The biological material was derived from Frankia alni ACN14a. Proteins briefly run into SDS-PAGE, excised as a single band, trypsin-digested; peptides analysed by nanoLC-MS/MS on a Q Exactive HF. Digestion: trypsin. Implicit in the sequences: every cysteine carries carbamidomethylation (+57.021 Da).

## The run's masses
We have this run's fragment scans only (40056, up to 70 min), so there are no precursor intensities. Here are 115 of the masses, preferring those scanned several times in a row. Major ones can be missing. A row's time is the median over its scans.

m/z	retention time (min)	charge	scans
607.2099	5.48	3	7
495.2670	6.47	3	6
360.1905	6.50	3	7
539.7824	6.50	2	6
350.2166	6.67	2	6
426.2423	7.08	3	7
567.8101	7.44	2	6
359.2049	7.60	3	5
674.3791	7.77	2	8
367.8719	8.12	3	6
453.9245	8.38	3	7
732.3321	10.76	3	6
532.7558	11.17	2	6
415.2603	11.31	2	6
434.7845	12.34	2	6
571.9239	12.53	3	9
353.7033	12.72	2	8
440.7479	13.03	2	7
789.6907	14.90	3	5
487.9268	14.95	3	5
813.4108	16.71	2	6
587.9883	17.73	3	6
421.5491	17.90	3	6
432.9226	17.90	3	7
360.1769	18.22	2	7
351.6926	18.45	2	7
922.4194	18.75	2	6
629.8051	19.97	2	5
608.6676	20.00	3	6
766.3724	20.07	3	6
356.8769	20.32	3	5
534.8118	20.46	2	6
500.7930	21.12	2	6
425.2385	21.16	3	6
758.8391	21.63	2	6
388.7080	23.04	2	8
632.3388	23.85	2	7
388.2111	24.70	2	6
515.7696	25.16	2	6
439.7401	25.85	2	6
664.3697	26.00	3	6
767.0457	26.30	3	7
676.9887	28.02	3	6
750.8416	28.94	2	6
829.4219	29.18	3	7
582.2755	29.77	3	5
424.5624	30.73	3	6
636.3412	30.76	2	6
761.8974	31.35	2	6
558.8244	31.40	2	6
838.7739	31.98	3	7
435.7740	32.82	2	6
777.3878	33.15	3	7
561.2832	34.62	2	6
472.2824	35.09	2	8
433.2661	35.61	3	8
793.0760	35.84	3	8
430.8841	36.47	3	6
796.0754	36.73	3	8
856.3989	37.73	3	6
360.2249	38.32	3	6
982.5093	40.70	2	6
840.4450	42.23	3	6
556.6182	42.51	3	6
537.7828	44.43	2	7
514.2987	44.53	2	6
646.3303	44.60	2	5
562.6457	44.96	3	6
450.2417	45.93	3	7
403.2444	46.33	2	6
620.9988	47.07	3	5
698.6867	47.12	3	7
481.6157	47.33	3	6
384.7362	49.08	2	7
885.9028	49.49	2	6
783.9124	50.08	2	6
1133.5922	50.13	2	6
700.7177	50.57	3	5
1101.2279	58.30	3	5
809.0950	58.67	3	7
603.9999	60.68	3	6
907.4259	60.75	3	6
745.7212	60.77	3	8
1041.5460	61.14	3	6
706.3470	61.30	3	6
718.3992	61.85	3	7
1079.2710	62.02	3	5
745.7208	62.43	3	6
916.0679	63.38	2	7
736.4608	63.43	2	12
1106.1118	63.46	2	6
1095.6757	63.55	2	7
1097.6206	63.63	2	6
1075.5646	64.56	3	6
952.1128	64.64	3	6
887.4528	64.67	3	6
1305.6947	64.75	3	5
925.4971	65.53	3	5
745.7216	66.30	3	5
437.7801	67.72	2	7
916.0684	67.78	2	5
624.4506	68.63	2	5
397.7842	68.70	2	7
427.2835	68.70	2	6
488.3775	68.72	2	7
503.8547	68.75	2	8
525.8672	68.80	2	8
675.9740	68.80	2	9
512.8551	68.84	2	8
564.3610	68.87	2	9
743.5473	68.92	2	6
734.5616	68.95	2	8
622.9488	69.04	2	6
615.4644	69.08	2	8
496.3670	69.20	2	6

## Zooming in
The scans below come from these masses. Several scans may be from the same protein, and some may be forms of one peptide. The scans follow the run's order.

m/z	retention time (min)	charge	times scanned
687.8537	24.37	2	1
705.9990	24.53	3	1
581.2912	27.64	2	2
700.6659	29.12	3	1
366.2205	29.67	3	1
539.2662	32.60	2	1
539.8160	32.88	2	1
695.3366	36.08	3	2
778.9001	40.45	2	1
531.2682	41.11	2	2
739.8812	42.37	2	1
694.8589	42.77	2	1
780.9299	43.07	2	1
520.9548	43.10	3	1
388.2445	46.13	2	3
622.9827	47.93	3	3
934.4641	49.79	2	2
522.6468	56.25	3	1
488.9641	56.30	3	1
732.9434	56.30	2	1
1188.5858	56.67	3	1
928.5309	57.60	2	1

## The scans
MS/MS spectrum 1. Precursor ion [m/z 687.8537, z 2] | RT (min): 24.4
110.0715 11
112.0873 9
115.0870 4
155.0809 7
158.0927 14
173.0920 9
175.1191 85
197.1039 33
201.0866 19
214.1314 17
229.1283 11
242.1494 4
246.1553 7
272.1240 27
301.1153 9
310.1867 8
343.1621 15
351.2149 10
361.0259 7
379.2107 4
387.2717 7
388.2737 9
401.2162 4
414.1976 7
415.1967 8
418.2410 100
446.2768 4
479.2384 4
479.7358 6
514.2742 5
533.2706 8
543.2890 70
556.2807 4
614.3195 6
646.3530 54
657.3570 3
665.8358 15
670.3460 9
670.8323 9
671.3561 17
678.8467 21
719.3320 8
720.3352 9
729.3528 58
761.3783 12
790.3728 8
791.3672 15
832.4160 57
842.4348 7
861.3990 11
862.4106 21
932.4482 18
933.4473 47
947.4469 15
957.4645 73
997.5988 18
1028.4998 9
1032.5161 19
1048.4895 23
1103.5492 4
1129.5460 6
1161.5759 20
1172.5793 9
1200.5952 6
Top hit: GRLTDADIDATAR
Match confidence: 99%
Source protein: Signal recognition particle protein (ffh, Q0RDP1)
Fragment annotation:
418.24,y4
175.12,y1
957.46,b9
543.29,b5
729.35,b7
832.42,y8
646.35,y6
197.10,b2-NH3
1048.49,y10
678.85,parent-H2O++
1161.58,y11
214.13,b2
947.45,y9
158.09,y1-NH3
761.38,y7
229.13,y2-NH3
112.09,imm. R-NH3
1028.50,b10
173.09,AT internal
533.27,y5
310.19,b3-NH3
155.08,AT-H2O internal
842.43,b8
246.16,y2
614.32,b6
1129.55,b11
1200.60,b12
401.22,y4-NH3
479.24,b9++

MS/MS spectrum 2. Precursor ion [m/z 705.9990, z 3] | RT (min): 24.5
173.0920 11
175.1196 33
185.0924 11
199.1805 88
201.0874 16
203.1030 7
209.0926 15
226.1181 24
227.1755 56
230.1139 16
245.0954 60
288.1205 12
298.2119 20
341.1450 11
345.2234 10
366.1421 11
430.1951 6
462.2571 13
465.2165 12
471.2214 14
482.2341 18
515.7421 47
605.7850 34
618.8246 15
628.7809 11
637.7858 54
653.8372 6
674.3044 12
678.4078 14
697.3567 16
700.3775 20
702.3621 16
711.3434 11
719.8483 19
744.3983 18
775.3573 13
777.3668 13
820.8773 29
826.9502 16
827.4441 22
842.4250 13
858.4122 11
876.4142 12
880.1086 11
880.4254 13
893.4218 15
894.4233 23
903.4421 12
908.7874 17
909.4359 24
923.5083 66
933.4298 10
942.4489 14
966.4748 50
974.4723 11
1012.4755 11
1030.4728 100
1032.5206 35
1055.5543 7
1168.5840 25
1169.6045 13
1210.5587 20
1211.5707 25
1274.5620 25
Top hit: LLAESAAADPM[+15.9949]PGTTGM[+15.9949]GHTR
Match confidence: 90%
Source protein: Glutamine--fructose-6-phosphate aminotransferase [isomerizing] (glmS, Q0RRN6)
Fragment annotation:
1030.47,y10
199.18,a2
227.18,b2
637.79,y12++
966.47,y10-CH4SO
515.74,y10++
605.79,y12-CH4SO++
175.12,y1
1274.56,y12
1211.57,y12-CH4SO iso1
1210.56,y12-CH4SO
298.21,b3
230.11,SAA internal
775.36,y7
842.43,b9
674.30,y6
288.12,AES internal
628.78,y12-H2O++
1012.48,y10-H2O
933.43,y9
430.20,y8-NH3++

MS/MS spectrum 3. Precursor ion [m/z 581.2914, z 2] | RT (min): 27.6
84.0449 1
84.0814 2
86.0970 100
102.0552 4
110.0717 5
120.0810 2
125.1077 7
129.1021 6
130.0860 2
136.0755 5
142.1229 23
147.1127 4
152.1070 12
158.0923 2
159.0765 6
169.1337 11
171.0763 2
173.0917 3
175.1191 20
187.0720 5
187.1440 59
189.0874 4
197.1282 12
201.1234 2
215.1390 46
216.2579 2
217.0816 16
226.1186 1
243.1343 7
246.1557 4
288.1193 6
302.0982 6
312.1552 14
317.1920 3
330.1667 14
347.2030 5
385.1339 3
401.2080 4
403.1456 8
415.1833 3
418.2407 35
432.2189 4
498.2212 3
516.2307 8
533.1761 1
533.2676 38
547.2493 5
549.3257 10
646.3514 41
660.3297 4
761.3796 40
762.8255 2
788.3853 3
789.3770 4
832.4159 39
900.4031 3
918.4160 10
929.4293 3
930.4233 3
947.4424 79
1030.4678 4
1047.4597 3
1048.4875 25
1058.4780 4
Compared with scan 1, this peptide measures about 213.12 Da lighter. Recurring here: scan 1's y2, y4, y5, y6, y7, y8, y9 and y10. Shifted by that mass: that scan's b5 to 330.17 (b3 here), b7 to 516.23 (b5 here).
Top hit: LTDADIDATAR
Match confidence: 99%
Source protein: Signal recognition particle protein (ffh, Q0RDP1)
Fragment annotation:
86.10,imm. L/I
947.44,y9
187.14,a2
215.14,b2
646.35,y6
761.38,y7
832.42,y8
533.27,y5
418.24,y4
1048.49,y10
175.12,y1
217.08,TD internal
330.17,b3
312.16,b3-H2O
197.13,b2-H2O
403.15,TDAD internal
516.23,b5
288.12,TDA internal
302.10,DAD internal
159.08,DA-CO internal
187.07,DA internal
347.20,y3
246.16,y2
189.09,TD-CO internal
930.42,y9-NH3
498.22,b5-H2O
415.18,DADI internal
173.09,AT internal
929.43,y9-H2O
158.09,y1-NH3

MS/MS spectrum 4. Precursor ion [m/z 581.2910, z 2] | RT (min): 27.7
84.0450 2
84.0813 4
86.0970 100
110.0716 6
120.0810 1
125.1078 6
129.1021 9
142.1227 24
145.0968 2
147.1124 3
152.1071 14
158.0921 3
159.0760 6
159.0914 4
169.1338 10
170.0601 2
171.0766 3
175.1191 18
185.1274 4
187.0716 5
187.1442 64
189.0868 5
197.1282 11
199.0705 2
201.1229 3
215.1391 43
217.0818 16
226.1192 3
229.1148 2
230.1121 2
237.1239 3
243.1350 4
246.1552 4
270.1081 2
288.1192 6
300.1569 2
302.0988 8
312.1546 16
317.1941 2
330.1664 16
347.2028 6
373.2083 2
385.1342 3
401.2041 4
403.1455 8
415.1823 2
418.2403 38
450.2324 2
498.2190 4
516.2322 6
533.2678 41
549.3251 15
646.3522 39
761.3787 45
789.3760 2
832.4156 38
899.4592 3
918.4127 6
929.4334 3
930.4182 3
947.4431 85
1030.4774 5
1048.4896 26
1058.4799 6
Same precursor as scan 3 and at about the same time. Recurring here: scan 3's y3, y4, y5, y6, y7, y8, y9 and y10.
Top hit: LTDADIDATAR
Match confidence: 99%
Source protein: Signal recognition particle protein (ffh, Q0RDP1)
Fragment annotation:
86.10,imm. L/I
947.44,y9
187.14,a2
761.38,y7
215.14,b2
533.27,y5
646.35,y6
832.42,y8
418.24,y4
1048.49,y10
175.12,y1
330.17,b3
217.08,TD internal
312.15,b3-H2O
197.13,b2-H2O
403.15,TDAD internal
302.10,DAD internal
288.12,TDA internal
516.23,b5
159.08,DA-CO internal
347.20,y3
189.09,TD-CO internal
187.07,DA internal
1030.48,y10-H2O
401.20,b4
246.16,y2
498.22,b5-H2O
158.09,y1-NH3
930.42,y9-NH3
929.43,y9-H2O
415.18,DADI internal
300.16,ADI internal
270.11,TDA-H2O internal
373.21,a4
199.07,TD-H2O internal

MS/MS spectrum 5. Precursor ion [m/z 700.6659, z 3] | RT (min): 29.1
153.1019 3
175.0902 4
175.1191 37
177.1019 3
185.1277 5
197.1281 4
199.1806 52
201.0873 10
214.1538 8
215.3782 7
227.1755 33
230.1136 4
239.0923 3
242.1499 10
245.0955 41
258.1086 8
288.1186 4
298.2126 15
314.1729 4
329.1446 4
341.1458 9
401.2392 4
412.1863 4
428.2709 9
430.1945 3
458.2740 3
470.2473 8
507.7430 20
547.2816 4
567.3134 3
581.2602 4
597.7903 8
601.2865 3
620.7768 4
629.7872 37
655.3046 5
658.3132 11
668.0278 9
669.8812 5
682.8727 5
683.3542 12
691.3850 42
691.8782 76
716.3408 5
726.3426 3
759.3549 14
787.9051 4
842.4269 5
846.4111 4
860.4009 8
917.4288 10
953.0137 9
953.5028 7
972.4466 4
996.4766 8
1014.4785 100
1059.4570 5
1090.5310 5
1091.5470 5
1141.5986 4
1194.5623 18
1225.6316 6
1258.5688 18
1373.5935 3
Against scan 2, this peptide measures about 16.00 Da lighter. The peaks in common include that scan's b2, b3, b9 and y1. Shifted by that mass, divided by the ion's charge: that scan's y6 to 658.31, y7 to 759.35, y9 to 917.43, y10 to 1014.48, y10++ to 507.74.
Top hit: LLAESAAADPM[+15.9949]PGTTGMGHTR
Match confidence: 99%
Source protein: Glutamine--fructose-6-phosphate aminotransferase [isomerizing] (glmS, Q0RRN6)
Fragment annotation:
1014.48,y10
199.18,a2
245.10,PM[+15.9949] internal
629.79,y12++
175.12,y1
227.18,b2
507.74,y10++
1194.56,y12-CH4SO
1258.57,y12
298.21,b3
759.35,y7
658.31,y6
201.09,AE internal
917.43,y9
470.25,y4
258.11,AAD internal
597.79,y12-CH4SO++
996.48,y10-H2O
860.40,y8
842.43,b9
185.13,LA internal
288.12,AES internal
620.78,y12-H2O++
314.17,LAE internal
329.14,AAAD internal
581.26,y11++
230.11,SAA internal
601.29,y5
567.31,b6-H2O
1373.59,y13

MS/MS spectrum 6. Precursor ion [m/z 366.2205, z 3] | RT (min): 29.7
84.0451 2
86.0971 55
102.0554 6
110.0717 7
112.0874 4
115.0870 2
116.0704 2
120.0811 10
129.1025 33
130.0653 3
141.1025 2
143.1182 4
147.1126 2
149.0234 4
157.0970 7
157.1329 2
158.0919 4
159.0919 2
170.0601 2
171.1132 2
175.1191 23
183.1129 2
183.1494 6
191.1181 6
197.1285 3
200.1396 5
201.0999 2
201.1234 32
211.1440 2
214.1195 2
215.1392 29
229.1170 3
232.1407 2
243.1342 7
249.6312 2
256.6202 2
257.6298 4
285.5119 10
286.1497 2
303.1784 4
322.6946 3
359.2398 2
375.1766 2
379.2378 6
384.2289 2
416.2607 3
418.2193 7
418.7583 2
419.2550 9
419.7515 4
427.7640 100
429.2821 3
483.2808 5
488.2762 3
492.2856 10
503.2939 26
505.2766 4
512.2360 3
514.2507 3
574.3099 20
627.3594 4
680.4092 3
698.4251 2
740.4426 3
Top hit: LEPIRELAR
Match confidence: 99%
Source protein: Glutamine--fructose-6-phosphate aminotransferase [isomerizing] (glmS, Q0RRN6)
Fragment annotation:
427.76,y7++
86.10,imm. L/I
215.14,a2
175.12,y1
492.29,y8++
285.51,y7+++
419.26,y7-NH3++
243.13,b2
102.06,imm. E
379.24,y6++
183.15,PI-CO internal
483.28,y8-H2O++
112.09,imm. R-NH3
627.36,y5-NH3
158.09,y1-NH3
680.41,PIRELA internal
322.69,y5++
740.44,y6-NH3
84.05,imm. E-H2O
359.24,y3
418.76,y7-H2O++
211.14,PI internal
286.15,RE internal

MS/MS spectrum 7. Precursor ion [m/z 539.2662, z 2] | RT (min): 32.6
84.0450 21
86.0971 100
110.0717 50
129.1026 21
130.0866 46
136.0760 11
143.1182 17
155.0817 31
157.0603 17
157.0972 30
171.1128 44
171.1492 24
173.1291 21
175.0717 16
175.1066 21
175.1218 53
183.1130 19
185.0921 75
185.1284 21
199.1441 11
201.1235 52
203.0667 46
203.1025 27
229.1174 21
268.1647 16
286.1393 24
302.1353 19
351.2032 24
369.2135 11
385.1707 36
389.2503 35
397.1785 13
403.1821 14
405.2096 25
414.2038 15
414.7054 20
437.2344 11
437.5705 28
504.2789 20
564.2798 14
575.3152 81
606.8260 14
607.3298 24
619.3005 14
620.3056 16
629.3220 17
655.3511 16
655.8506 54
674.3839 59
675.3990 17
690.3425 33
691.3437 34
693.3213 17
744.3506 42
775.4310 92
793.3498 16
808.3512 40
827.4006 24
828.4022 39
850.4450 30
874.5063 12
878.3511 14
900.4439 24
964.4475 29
Top hit: LGVDEELM[+15.9949]R
Match confidence: 99%
Source protein: Signal recognition particle protein (ffh, Q0RDP1)
Fragment annotation:
86.10,imm. L/I
175.12,y1
171.11,b2
744.35,y6-CH4SO
808.35,y6
964.45,y8
900.44,y8-CH4SO
84.05,imm. E-H2O
693.32,y5
629.32,y5-CH4SO
143.12,a2
564.28,y4
Probable second peptide in the scan: SDVTVADTLR, charge 2, m/z 538.78; its peaks: b2 203.07, b3 302.14, y3 389.25, b4 403.18, y4 504.28, y5 575.32, y6 674.38, y7 775.43

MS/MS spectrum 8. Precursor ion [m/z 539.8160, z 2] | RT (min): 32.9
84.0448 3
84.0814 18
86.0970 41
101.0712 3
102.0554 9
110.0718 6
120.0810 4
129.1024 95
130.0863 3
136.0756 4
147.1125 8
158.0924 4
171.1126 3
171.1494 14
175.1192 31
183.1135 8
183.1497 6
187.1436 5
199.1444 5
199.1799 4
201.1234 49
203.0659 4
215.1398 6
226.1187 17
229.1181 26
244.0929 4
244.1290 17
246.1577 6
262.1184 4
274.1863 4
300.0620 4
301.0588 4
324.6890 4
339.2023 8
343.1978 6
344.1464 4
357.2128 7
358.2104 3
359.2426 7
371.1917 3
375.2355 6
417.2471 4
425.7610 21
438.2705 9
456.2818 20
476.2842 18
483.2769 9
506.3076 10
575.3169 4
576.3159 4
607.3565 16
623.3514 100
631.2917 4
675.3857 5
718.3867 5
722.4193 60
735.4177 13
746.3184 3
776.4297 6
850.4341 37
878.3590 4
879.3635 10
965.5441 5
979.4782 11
Top hit: LDKVFTSLR
Match confidence: 99%
Source protein: Signal recognition particle protein (ffh, Q0RDP1)
Fragment annotation:
623.35,y5
722.42,y6
201.12,a2
86.10,imm. L/I
175.12,y1
229.12,b2
425.76,y7++
456.28,b4
84.08,imm. K-NH3
476.28,y4
244.13,DK internal
483.28,y8++
438.27,b4-H2O
339.20,b3-H2O
357.21,b3
375.24,y3
343.20,DKV internal
965.54,y8
158.09,y1-NH3
120.08,imm. F
417.25,y7-NH3++
358.21,y3-NH3

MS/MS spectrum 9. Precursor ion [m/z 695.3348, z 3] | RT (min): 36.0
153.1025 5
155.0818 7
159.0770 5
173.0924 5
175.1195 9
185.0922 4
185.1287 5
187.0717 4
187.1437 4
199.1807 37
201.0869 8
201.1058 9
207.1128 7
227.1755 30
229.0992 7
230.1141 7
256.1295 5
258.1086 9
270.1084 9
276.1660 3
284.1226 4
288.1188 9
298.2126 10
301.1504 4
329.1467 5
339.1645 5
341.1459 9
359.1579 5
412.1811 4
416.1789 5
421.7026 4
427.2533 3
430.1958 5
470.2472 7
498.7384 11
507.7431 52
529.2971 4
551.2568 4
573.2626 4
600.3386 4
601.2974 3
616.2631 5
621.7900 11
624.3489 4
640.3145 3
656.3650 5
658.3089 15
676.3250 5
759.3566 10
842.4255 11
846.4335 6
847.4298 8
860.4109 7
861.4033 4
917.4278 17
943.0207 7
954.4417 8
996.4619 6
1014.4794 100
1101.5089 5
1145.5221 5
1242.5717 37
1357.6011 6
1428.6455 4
Compared with scan 5, the neutral mass is about 15.99 Da lighter. Recurring here: that scan's y1, y4, y6, y7, y8, y9, y10 and y10++. Shifted by that mass, divided by the ion's charge: that scan's y11++ to 573.26, y12 to 1242.57, y12++ to 621.79, y13 to 1357.60.
Top hit: LLAESAAADPMPGTTGMGHTR
Match confidence: 99%
Source protein: Glutamine--fructose-6-phosphate aminotransferase [isomerizing] (glmS, Q0RRN6)
Fragment annotation:
1014.48,y10
507.74,y10++
199.18,a2
1242.57,y12
227.18,b2
917.43,y9
658.31,y6
621.79,y12++
842.43,b9
498.74,y10-H2O++
759.36,y7
298.21,b3
258.11,AAD internal
175.12,y1
201.11,PM-CO internal
288.12,AES internal
270.11,AES-H2O internal
201.09,AE internal
860.41,y8
229.10,PM internal
155.08,PG internal
230.11,SAA internal
470.25,y4
1357.60,y13
996.46,y10-H2O
1145.52,y11
159.08,SA internal
359.16,AESA internal
256.13,PGT internal
656.37,b7
185.13,LA internal
329.15,AAAD internal
173.09,AE-CO internal
284.12,ADP internal
301.15,y5++
187.07,AD internal
421.70,y8-H2O++
573.26,y11++
1428.65,y14
427.25,b4
276.17,y2

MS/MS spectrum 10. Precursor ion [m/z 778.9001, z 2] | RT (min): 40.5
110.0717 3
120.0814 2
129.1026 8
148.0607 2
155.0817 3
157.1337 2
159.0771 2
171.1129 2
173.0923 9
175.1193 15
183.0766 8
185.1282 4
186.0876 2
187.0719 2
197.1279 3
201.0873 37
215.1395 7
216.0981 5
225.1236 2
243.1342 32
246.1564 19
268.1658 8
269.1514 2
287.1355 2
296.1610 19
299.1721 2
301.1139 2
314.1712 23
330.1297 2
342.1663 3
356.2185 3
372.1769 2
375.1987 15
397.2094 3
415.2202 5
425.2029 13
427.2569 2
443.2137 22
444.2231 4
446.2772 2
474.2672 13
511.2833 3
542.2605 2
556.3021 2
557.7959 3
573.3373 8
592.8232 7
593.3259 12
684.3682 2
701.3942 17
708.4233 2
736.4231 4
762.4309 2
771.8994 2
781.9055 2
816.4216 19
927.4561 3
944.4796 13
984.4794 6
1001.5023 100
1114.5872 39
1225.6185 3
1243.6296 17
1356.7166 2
Top hit: EALEIGQDQVVEAR
Match confidence: 99%
Source protein: Glutamine--fructose-6-phosphate aminotransferase [isomerizing] (glmS, Q0RRN6)
Fragment annotation:
1001.50,y9
1114.59,y10
201.09,b2
243.13,LE internal
314.17,b3
443.21,b4
296.16,b3-H2O
246.16,y2
816.42,y7
701.39,y6
1243.63,y11
375.20,y3
175.12,y1
425.20,b4-H2O
944.48,y8
474.27,y4
173.09,a2
573.34,y5
183.08,b2-H2O
215.14,LE-CO internal
415.22,a4
185.13,AL internal
1225.62,y11-H2O
927.46,y8-NH3
356.22,LEI internal
557.80,y10++
556.30,b5
186.09,GQ internal
684.37,y6-NH3
171.11,IG internal
1356.72,y12
225.12,LE-H2O internal
301.11,GQD internal
427.26,ALEI internal
299.17,IGQ internal
157.13,AL-CO internal

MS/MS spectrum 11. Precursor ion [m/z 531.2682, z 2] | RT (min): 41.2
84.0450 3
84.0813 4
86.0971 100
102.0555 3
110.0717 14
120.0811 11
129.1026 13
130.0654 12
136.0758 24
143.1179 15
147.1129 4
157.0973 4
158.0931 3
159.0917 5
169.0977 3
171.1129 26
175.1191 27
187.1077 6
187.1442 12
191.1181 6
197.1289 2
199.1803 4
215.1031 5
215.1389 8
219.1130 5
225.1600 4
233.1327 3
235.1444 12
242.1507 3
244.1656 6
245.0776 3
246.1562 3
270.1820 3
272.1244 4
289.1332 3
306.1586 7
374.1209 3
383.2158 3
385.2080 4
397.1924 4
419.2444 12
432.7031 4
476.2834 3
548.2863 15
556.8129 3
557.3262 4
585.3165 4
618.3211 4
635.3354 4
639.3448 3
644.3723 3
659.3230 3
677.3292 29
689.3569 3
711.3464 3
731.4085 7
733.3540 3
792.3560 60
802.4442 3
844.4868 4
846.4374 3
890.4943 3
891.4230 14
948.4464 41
Relative to scan 7, this peptide measures about 16.00 Da lighter. Recurring here: that scan's b2 and y1. Moved by the same mass: scan 7's y4 to 548.29, y5 to 677.33, y6 to 792.36, y8 to 948.45.
Top hit: LGVDEELMR
Match confidence: 99%
Source protein: Signal recognition particle protein (ffh, Q0RDP1)
Fragment annotation:
86.10,imm. L/I
792.36,y6
948.45,y8
677.33,y5
175.12,y1
171.11,b2
548.29,y4
143.12,a2
891.42,y7
129.10,GV-CO internal
419.24,y3
306.16,y2
187.11,VD-CO internal
215.10,VD internal
157.10,GV internal
385.21,b4
272.12,GVD internal
245.08,DE internal
659.32,y5-H2O
158.09,y1-NH3
374.12,DEE internal
270.18,b3
289.13,y2-NH3
102.06,imm. E
84.05,imm. E-H2O

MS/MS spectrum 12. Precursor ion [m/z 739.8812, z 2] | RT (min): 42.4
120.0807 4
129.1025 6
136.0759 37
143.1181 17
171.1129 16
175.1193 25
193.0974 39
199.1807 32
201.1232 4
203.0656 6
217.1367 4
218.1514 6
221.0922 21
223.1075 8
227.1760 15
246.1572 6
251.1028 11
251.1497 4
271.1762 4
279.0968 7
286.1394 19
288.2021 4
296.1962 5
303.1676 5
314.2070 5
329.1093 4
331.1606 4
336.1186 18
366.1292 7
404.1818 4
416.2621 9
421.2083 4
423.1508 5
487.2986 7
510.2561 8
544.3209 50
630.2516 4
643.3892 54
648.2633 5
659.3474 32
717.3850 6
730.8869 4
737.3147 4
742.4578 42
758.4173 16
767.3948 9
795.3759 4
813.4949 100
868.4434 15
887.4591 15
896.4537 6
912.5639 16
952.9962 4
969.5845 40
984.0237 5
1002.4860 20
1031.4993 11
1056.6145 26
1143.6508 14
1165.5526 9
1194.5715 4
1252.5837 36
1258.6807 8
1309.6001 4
Top hit: GYDSSGVAVVGAGALR
Match confidence: 99%
Source protein: Glutamine--fructose-6-phosphate aminotransferase [isomerizing] (glmS, Q0RRN6)
Fragment annotation:
813.49,y9
643.39,y7
544.32,y6
742.46,y8
969.58,y11
193.10,a2
136.08,imm. Y
1056.61,y12
175.12,y1
221.09,b2
336.12,b3
912.56,y10
1143.65,y13
251.10,YD-CO internal
416.26,y4
1258.68,y14
366.13,YDS internal
279.10,YD internal
487.30,y5
203.07,DS internal
648.26,b7-H2O
423.15,b4
288.20,y2
737.31,b8
271.18,y2-NH3
331.16,SSGV internal
Probable second peptide in the scan: GLDYYTGTVYEAK, charge 2, m/z 740.35; its peaks: b2 171.11, y2 218.15, b3 286.14, y4 510.26, y7 767.39, y8 868.44, y9 1031.50, y10 1194.57, y11 1309.60

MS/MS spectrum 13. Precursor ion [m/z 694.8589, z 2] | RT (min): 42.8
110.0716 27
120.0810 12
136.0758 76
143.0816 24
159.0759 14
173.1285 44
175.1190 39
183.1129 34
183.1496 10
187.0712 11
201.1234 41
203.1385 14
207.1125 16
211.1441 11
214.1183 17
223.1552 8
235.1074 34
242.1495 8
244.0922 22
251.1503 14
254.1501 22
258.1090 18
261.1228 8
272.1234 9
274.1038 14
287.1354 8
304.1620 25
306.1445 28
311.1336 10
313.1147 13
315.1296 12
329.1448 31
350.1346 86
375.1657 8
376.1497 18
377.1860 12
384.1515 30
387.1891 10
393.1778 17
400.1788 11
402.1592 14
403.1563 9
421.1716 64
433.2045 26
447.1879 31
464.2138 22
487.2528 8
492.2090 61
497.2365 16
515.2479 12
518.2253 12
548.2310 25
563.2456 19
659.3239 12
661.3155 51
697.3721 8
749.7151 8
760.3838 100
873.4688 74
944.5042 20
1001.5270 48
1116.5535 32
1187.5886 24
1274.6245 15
Top hit: LSADGAIVLDEER isolated at M+1
Match confidence: 99%
Source protein: Glutamine--fructose-6-phosphate aminotransferase [isomerizing] (glmS, Q0RRN6)
Fragment annotation:
760.38,y6
873.47,y7
661.32,y5
1001.53,y9
173.13,a2
201.12,b2
175.12,y1
183.11,b2-H2O
1116.55,y10
433.20,y3
304.16,y2
548.23,y4
1187.59,y11
254.15,b3-H2O
244.09,ADG internal
944.50,y8
497.24,b6-H2O
1274.62,y12
159.08,SA internal
274.10,SAD internal
315.13,ADGA internal
515.25,b6
187.07,AD internal
387.19,b4
242.15,GAI internal
287.14,y2-NH3
487.25,a6

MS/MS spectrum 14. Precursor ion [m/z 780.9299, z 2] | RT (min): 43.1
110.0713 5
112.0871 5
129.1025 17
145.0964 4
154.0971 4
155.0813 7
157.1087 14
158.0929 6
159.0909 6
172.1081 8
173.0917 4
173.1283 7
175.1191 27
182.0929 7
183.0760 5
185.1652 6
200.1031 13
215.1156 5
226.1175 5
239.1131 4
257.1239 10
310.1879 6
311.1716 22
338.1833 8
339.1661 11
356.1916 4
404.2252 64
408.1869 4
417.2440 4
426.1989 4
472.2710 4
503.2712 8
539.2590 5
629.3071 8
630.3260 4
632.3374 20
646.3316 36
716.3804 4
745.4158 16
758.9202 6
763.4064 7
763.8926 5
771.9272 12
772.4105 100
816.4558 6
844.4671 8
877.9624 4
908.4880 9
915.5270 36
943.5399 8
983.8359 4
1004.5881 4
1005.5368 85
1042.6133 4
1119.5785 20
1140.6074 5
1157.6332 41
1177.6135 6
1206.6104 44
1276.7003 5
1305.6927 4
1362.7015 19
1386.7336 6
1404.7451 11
Top hit: RQVFDVVVVDTAGR
Match confidence: 99%
Source protein: Signal recognition particle protein (ffh, Q0RDP1)
Fragment annotation:
772.41,parent-NH3++
404.23,y4
1157.63,b10
646.33,b5
915.53,y9
175.12,y1
157.11,y1-H2O
771.93,parent-H2O++
1404.75,y13
943.54,b8
844.47,b7
629.31,b5-NH3
155.08,TA-H2O internal
1386.73,b13
816.46,y8
1177.61,y11
158.09,y1-NH3
1276.70,y12
1140.61,b10-NH3
112.09,imm. R-NH3
215.12,y2-NH3
1042.61,b9
145.10,TA-CO internal
173.09,TA internal
472.27,b8++
Probable second peptide in the scan: QAGVSNPYLSQIER, charge 2, m/z 781.40; its peaks: b2 200.10, b3 257.12, b4 356.19, y3 417.24, y5 632.34, y6 745.42, y7 908.49, y8 1005.54, y9 1119.58, y10 1206.61, y12 1362.70

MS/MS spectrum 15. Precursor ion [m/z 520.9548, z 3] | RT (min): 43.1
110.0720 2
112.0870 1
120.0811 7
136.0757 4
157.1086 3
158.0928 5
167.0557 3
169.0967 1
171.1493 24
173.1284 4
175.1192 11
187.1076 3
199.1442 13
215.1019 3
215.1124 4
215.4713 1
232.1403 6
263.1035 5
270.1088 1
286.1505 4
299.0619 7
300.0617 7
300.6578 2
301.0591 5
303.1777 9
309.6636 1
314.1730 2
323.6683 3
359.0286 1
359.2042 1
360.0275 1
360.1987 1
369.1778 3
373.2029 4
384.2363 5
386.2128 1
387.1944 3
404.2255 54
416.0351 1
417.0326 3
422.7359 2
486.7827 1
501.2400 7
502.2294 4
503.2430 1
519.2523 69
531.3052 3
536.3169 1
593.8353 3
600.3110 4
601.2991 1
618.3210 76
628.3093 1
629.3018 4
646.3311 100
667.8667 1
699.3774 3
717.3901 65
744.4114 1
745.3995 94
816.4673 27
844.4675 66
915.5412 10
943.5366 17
The same neutral mass as scan 14, at another charge and at about the same time. Recurring here: that scan's b5, b7, b8, y1 and y4.
Top hit: RQVFDVVVVDTAGR
Match confidence: 99%
Source protein: Signal recognition particle protein (ffh, Q0RDP1)
Fragment annotation:
646.33,b5
745.40,b6
618.32,y6
519.25,y5
844.47,b7
717.39,y7
404.23,y4
816.47,a7
171.15,VV-CO internal
943.54,b8
199.14,VV internal
175.12,y1
915.54,a8
303.18,y3
120.08,imm. F
501.24,y5-H2O
232.14,y2
384.24,b3
158.09,y1-NH3
263.10,FD internal
600.31,y6-H2O
629.30,b5-NH3
502.23,y5-NH3
373.20,b6++
286.15,y3-NH3
215.11,y2-NH3
187.11,DV-CO internal
699.38,y7-H2O
387.19,y4-NH3
215.10,DV internal
157.11,y1-H2O
531.31,b4
323.67,b5++
314.17,DVV internal
300.66,y6-H2O++
422.74,b7++
112.09,imm. R-NH3
601.30,y6-NH3
309.66,y6++
386.21,y4-H2O

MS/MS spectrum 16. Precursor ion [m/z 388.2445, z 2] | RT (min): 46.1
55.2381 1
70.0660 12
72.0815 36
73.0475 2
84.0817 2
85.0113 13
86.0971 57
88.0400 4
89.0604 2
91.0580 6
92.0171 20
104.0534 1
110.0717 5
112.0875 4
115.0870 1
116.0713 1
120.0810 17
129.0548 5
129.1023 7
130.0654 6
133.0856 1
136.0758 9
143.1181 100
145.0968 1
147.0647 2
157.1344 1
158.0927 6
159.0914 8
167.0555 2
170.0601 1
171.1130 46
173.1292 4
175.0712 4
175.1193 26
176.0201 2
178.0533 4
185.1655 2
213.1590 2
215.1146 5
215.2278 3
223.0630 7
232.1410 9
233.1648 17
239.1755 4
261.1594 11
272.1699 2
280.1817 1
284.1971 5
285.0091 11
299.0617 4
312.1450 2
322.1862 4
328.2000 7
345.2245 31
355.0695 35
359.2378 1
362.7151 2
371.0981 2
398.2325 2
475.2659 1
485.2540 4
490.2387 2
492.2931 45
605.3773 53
Top hit: AVLFLGR
Match confidence: 99%
Source protein: Glutamine--fructose-6-phosphate aminotransferase [isomerizing] (glmS, Q0RRN6)
Fragment annotation:
143.12,a2
86.10,imm. L/I
605.38,y5
171.11,b2
492.29,y4
72.08,imm. V
345.22,y3
175.12,y1
233.16,LF-CO internal
120.08,imm. F
261.16,LF internal
232.14,y2
328.20,y3-NH3
158.09,y1-NH3
215.11,y2-NH3
284.20,b3
112.09,imm. R-NH3
185.17,VL-CO internal
213.16,VL internal
475.27,y4-NH3

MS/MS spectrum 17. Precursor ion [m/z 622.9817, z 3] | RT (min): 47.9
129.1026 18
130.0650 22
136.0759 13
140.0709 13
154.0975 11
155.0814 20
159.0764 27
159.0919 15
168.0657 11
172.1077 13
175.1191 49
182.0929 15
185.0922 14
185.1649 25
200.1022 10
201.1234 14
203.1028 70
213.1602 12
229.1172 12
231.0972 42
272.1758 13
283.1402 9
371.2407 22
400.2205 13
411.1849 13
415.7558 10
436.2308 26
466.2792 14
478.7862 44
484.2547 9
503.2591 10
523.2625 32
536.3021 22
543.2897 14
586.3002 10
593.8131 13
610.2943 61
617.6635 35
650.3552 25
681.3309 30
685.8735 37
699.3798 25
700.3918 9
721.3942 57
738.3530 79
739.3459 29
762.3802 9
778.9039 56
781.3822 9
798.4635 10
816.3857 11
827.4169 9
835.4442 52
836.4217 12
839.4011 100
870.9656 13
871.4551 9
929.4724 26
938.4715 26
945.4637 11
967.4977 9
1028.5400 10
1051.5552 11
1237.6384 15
Top hit: AGVEVFAPEPGNGVGDPVR
Match confidence: 90%
Source protein: Signal recognition particle protein (ffh, Q0RDP1)
Fragment annotation:
175.12,y1
699.38,y7
371.24,y3
543.29,y5
967.50,y10
484.25,y10++

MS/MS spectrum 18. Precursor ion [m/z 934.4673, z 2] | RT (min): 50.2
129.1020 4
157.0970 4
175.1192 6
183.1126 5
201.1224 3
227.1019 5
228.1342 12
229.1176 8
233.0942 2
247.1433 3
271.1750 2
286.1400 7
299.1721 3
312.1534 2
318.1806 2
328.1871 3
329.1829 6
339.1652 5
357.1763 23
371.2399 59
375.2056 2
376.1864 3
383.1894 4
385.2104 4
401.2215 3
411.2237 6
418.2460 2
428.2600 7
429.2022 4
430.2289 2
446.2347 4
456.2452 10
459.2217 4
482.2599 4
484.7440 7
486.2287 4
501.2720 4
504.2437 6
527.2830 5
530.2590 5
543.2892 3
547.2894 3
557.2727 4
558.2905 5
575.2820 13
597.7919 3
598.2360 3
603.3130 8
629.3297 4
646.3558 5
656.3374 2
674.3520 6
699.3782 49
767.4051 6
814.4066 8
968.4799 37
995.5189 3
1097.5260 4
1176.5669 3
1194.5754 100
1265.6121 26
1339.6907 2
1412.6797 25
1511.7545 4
Compared with scan 17, the neutral mass is about 1.00 Da heavier. Recurring here: scan 17's y1, y3, y5 and y7. Shifted by that mass, divided by the ion's charge: that scan's y10 to 968.48, y10++ to 484.74.
Top hit: AGVEVFAPEPGN[+0.9840]GVGDPVR
Match confidence: 99%
Source protein: Signal recognition particle protein (ffh, Q0RDP1)
Fragment annotation:
1194.58,y12
371.24,y3
699.38,y7
968.48,y10
1265.61,y13
1412.68,y14
357.18,b4
228.13,b3
456.25,b5
814.41,y8
229.12,VE internal
603.31,b6
484.74,y10++
286.14,GVE internal
175.12,y1
674.35,b7
329.18,a4
646.36,a7
339.17,b4-H2O
227.10,PE internal
385.21,GVEV internal
157.10,GV internal
129.10,GV-CO internal
1097.53,y11
1511.75,y15
328.19,VEV internal
376.19,EVF internal
543.29,y5
597.79,y12++
247.14,VF internal
1176.57,y12-H2O
201.12,VE-CO internal
312.15,DPV internal
318.18,VFA internal
656.34,b7-H2O

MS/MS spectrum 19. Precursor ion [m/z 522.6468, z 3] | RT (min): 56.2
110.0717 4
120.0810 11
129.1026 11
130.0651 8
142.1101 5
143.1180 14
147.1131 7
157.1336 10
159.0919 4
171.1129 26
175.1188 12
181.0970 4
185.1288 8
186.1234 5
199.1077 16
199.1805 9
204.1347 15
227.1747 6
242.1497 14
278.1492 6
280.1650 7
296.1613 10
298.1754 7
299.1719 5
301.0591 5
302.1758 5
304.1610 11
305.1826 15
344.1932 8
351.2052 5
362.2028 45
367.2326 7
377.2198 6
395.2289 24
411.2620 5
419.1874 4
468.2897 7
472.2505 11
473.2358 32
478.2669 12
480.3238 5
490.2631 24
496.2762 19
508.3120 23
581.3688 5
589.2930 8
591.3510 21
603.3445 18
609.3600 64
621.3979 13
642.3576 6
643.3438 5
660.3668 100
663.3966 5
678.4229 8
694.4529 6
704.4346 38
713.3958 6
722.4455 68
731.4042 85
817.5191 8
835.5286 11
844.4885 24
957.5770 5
Top hit: TPPTVILLAGLQGTGK
Match confidence: 98%
Source protein: Signal recognition particle protein (ffh, Q0RDP1)
Fragment annotation:
660.37,y7
731.40,y8
722.45,b7
609.36,b6
362.20,y4
704.43,b7-H2O
473.24,y5-NH3
171.11,a2
844.49,y9
395.23,PPTV internal
490.26,y5
508.31,PPTVI internal
591.35,b6-H2O
496.28,b5
603.34,y6
199.11,b2
305.18,y3
204.13,y2
242.15,LQ internal
621.40,PPTVIL internal
478.27,b5-H2O
835.53,b8
129.10,y1-H2O
472.25,y5-H2O
296.16,b3
157.13,LA-CO internal
199.18,IL-CO internal
185.13,LA internal
817.52,b8-H2O
344.19,y4-H2O
298.18,PTV internal
147.11,y1
280.17,PTV-H2O internal
278.15,b3-H2O
642.36,y7-H2O
227.17,IL internal
694.45,a7
713.40,y8-H2O
299.17,GLQ internal
186.12,y2-H2O
411.26,PTVI internal
581.37,a6
957.58,y10
643.34,y7-NH3
302.18,y6++
181.10,b2-H2O

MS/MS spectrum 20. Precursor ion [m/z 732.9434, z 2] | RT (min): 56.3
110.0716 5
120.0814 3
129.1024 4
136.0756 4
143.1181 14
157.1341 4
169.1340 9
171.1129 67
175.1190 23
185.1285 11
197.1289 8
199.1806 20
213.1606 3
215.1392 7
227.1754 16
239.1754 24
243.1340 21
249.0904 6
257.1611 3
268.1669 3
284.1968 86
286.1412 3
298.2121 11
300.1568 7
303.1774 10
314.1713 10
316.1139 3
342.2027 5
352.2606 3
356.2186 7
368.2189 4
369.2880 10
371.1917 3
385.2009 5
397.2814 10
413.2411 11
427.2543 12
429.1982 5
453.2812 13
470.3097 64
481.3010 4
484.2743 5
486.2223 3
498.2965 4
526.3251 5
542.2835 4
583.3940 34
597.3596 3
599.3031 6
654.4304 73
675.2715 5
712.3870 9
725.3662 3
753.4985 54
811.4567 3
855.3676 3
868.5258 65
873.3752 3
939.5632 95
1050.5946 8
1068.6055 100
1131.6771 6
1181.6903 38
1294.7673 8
Top hit: VALLEADVALPVVR
Match confidence: 99%
Source protein: Signal recognition particle protein (ffh, Q0RDP1)
Fragment annotation:
1068.61,y10
939.56,y9
284.20,b3
654.43,y6
171.11,b2
868.53,y8
470.31,y4
753.50,y7
1181.69,y11
583.39,y5
175.12,y1
243.13,LE internal
199.18,LL-CO internal
227.18,LL internal
143.12,a2
453.28,y4-NH3
427.25,ALLE internal
185.13,AL internal
298.21,ALL internal
397.28,b4
314.17,LEA internal
369.29,a4
169.13,PV-CO internal
712.39,b7
197.13,PV internal
1294.77,y12
1050.59,y10-H2O
356.22,LLE internal
215.14,LE-CO internal
429.20,LEAD internal
526.33,b5
157.13,AL-CO internal
316.11,EAD internal
257.16,y2-NH3
597.36,b6
811.46,b8
286.14,ADV internal

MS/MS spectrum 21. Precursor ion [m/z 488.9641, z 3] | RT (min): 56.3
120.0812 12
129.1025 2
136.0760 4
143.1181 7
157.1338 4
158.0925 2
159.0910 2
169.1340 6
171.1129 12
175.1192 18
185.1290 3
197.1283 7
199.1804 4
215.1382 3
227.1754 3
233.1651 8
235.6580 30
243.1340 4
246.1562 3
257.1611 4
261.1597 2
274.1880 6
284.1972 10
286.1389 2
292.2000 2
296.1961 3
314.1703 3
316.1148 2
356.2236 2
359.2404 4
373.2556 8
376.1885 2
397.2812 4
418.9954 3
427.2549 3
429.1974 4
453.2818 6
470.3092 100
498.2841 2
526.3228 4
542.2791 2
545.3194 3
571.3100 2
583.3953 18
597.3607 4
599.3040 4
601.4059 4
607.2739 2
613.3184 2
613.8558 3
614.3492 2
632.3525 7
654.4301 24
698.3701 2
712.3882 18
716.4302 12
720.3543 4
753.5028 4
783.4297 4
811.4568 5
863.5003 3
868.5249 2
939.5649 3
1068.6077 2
Same neutral mass as scan 20, at another charge and at about the same time. Shared peaks include that scan's y1, y4, y5, y6, y7, y8, y9 and y10.
Top hit: VALLEADVALPVVR
Match confidence: 99%
Source protein: Signal recognition particle protein (ffh, Q0RDP1)
Fragment annotation:
470.31,y4
235.66,y4++
654.43,y6
175.12,y1
583.40,y5
712.39,b7
171.11,b2
284.20,b3
373.26,y3
143.12,a2
197.13,PV internal
453.28,y4-NH3
274.19,y2
169.13,PV-CO internal
811.46,b8
397.28,b4
429.20,LEAD internal
243.13,LE internal
199.18,LL-CO internal
257.16,y2-NH3
753.50,y7
157.13,AL-CO internal
526.32,b5
597.36,b6
185.13,AL internal
227.18,LL internal
215.14,LE-CO internal
314.17,LEA internal
427.25,ALLE internal
939.56,y9
296.20,PVV internal
158.09,y1-NH3
292.20,y5++
868.52,y8
286.14,ADV internal
316.11,EAD internal
1068.61,y10

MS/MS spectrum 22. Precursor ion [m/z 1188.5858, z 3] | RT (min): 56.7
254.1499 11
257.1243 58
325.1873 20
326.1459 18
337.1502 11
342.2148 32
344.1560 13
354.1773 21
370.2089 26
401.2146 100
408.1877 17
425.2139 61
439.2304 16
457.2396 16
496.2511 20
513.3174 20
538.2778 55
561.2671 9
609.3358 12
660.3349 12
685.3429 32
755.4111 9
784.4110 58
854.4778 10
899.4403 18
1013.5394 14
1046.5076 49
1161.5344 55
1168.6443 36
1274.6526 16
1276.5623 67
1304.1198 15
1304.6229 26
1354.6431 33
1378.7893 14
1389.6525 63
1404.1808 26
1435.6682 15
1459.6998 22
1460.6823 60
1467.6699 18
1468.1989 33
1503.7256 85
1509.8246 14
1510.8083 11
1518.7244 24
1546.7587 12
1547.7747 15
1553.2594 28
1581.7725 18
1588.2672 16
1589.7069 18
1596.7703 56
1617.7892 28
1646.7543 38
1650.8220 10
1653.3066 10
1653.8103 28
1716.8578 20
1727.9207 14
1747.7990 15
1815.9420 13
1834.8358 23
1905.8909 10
Top hit: GGAALSVAQVTGRPIMFASTGEALDDFDVFHPER isolated at M+2
Match confidence: 99%
Source protein: Signal recognition particle protein (ffh, Q0RDP1)
Fragment annotation:
401.21,y3
1503.73,y27++
1276.56,y10
1389.65,y11
1460.68,y12
784.41,y6
257.12,b4
1596.77,y29++
538.28,y4
1161.53,y9
1046.51,y8
1646.75,y14
1168.64,b13
1468.20,y26++
1354.64,y24++
342.21,a5
685.34,y5
1653.81,y30++ iso1
1553.26,y28++
1304.62,y23++ iso1
370.21,b5
1404.18,y25++
1834.84,y16
1459.70,y26-NH3++
899.44,y7
1589.71,y13
1588.27,y29-NH3++
457.24,b6
439.23,b6-H2O
1304.12,y23++
1747.80,y15
1509.82,b16
1727.92,b18
1378.79,b15
609.34,b8-H2O
1653.31,y30++
854.48,b10
755.41,b9

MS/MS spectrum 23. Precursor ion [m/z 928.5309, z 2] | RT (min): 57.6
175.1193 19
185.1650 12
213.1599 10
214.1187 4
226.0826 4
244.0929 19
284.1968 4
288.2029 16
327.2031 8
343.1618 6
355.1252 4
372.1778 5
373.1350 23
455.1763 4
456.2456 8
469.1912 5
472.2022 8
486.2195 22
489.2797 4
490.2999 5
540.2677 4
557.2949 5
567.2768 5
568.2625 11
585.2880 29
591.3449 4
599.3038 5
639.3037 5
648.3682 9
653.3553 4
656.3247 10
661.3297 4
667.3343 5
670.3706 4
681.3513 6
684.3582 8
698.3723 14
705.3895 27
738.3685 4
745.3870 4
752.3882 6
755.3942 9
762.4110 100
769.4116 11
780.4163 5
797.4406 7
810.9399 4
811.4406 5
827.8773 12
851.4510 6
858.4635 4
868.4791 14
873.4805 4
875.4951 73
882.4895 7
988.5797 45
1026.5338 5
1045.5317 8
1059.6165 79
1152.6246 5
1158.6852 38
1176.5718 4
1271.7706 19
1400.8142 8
Top hit: IVNEELVAILGGGTTTLR
Match confidence: 99%
Source protein: Signal recognition particle protein (ffh, Q0RDP1)
Fragment annotation:
762.41,y8
1059.62,y11
875.50,y9
988.58,y10
1158.69,y12
585.29,b5
705.39,y7
373.14,NEE internal
486.22,NEEL internal
244.09,NE internal
1271.77,y13
175.12,y1
288.20,y2
868.48,b8
698.37,b6
185.17,a2
568.26,b5-NH3
213.16,b2
648.37,y6
327.20,b3
472.20,VNEE internal
456.25,b4
1400.81,y14
797.44,b7
681.35,b6-NH3
343.16,VNE internal
851.45,b8-NH3
372.18,EEL internal
567.28,b5-H2O
557.29,a5
780.42,b7-NH3
490.30,y4
214.12,VN internal
355.13,NEE-H2O internal
858.46,y9-NH3
226.08,NE-H2O internal
591.34,y5
284.20,LVA internal
745.39,y8-NH3

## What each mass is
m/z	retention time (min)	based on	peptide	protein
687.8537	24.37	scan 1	GRLTDADIDATAR	ffh
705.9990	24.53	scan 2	LLAESAAADPM[+15.9949]PGTTGM[+15.9949]GHTR	glmS
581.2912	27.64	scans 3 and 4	LTDADIDATAR	ffh
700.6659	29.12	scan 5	LLAESAAADPM[+15.9949]PGTTGMGHTR	glmS
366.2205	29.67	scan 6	LEPIRELAR	glmS
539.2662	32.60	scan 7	LGVDEELM[+15.9949]R	ffh
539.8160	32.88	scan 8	LDKVFTSLR	ffh
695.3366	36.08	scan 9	LLAESAAADPMPGTTGMGHTR	glmS
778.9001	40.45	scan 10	EALEIGQDQVVEAR	glmS
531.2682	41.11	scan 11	LGVDEELMR	ffh
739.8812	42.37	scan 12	GYDSSGVAVVGAGALR	glmS
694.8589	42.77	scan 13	LSADGAIVLDEER isolated at M+1	glmS
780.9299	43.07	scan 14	RQVFDVVVVDTAGR	ffh
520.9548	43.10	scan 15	RQVFDVVVVDTAGR	ffh
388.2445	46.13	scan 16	AVLFLGR	glmS
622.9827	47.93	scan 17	AGVEVFAPEPGNGVGDPVR	ffh
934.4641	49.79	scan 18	AGVEVFAPEPGN[+0.9840]GVGDPVR	ffh
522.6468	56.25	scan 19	TPPTVILLAGLQGTGK	ffh
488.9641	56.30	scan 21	VALLEADVALPVVR	ffh
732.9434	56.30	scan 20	VALLEADVALPVVR	ffh
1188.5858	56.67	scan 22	GGAALSVAQVTGRPIMFASTGEALDDFDVFHPER isolated at M+2	ffh
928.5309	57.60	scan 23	IVNEELVAILGGGTTTLR	ffh

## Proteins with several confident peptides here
- Scans 1, 3, 4, 7, 8, 11, 14, 15, 17, 18, 19, 20, 21, 22 and 23: 10 peptides of Signal recognition particle protein (ffh, Q0RDP1). These scans cover residues 9-17, 20-32, 36-49, 77-94, 98-113, 154-172, 183-205 and 258-291 of its 517 residues.
- Scans 2, 5, 6, 9, 10, 12, 13 and 16: 6 peptides of Glutamine--fructose-6-phosphate aminotransferase [isomerizing] (glmS, Q0RRN6). These scans cover residues 28-43, 57-77, 251-264, 320-332, 500-508 and 515-521 of its 661 residues.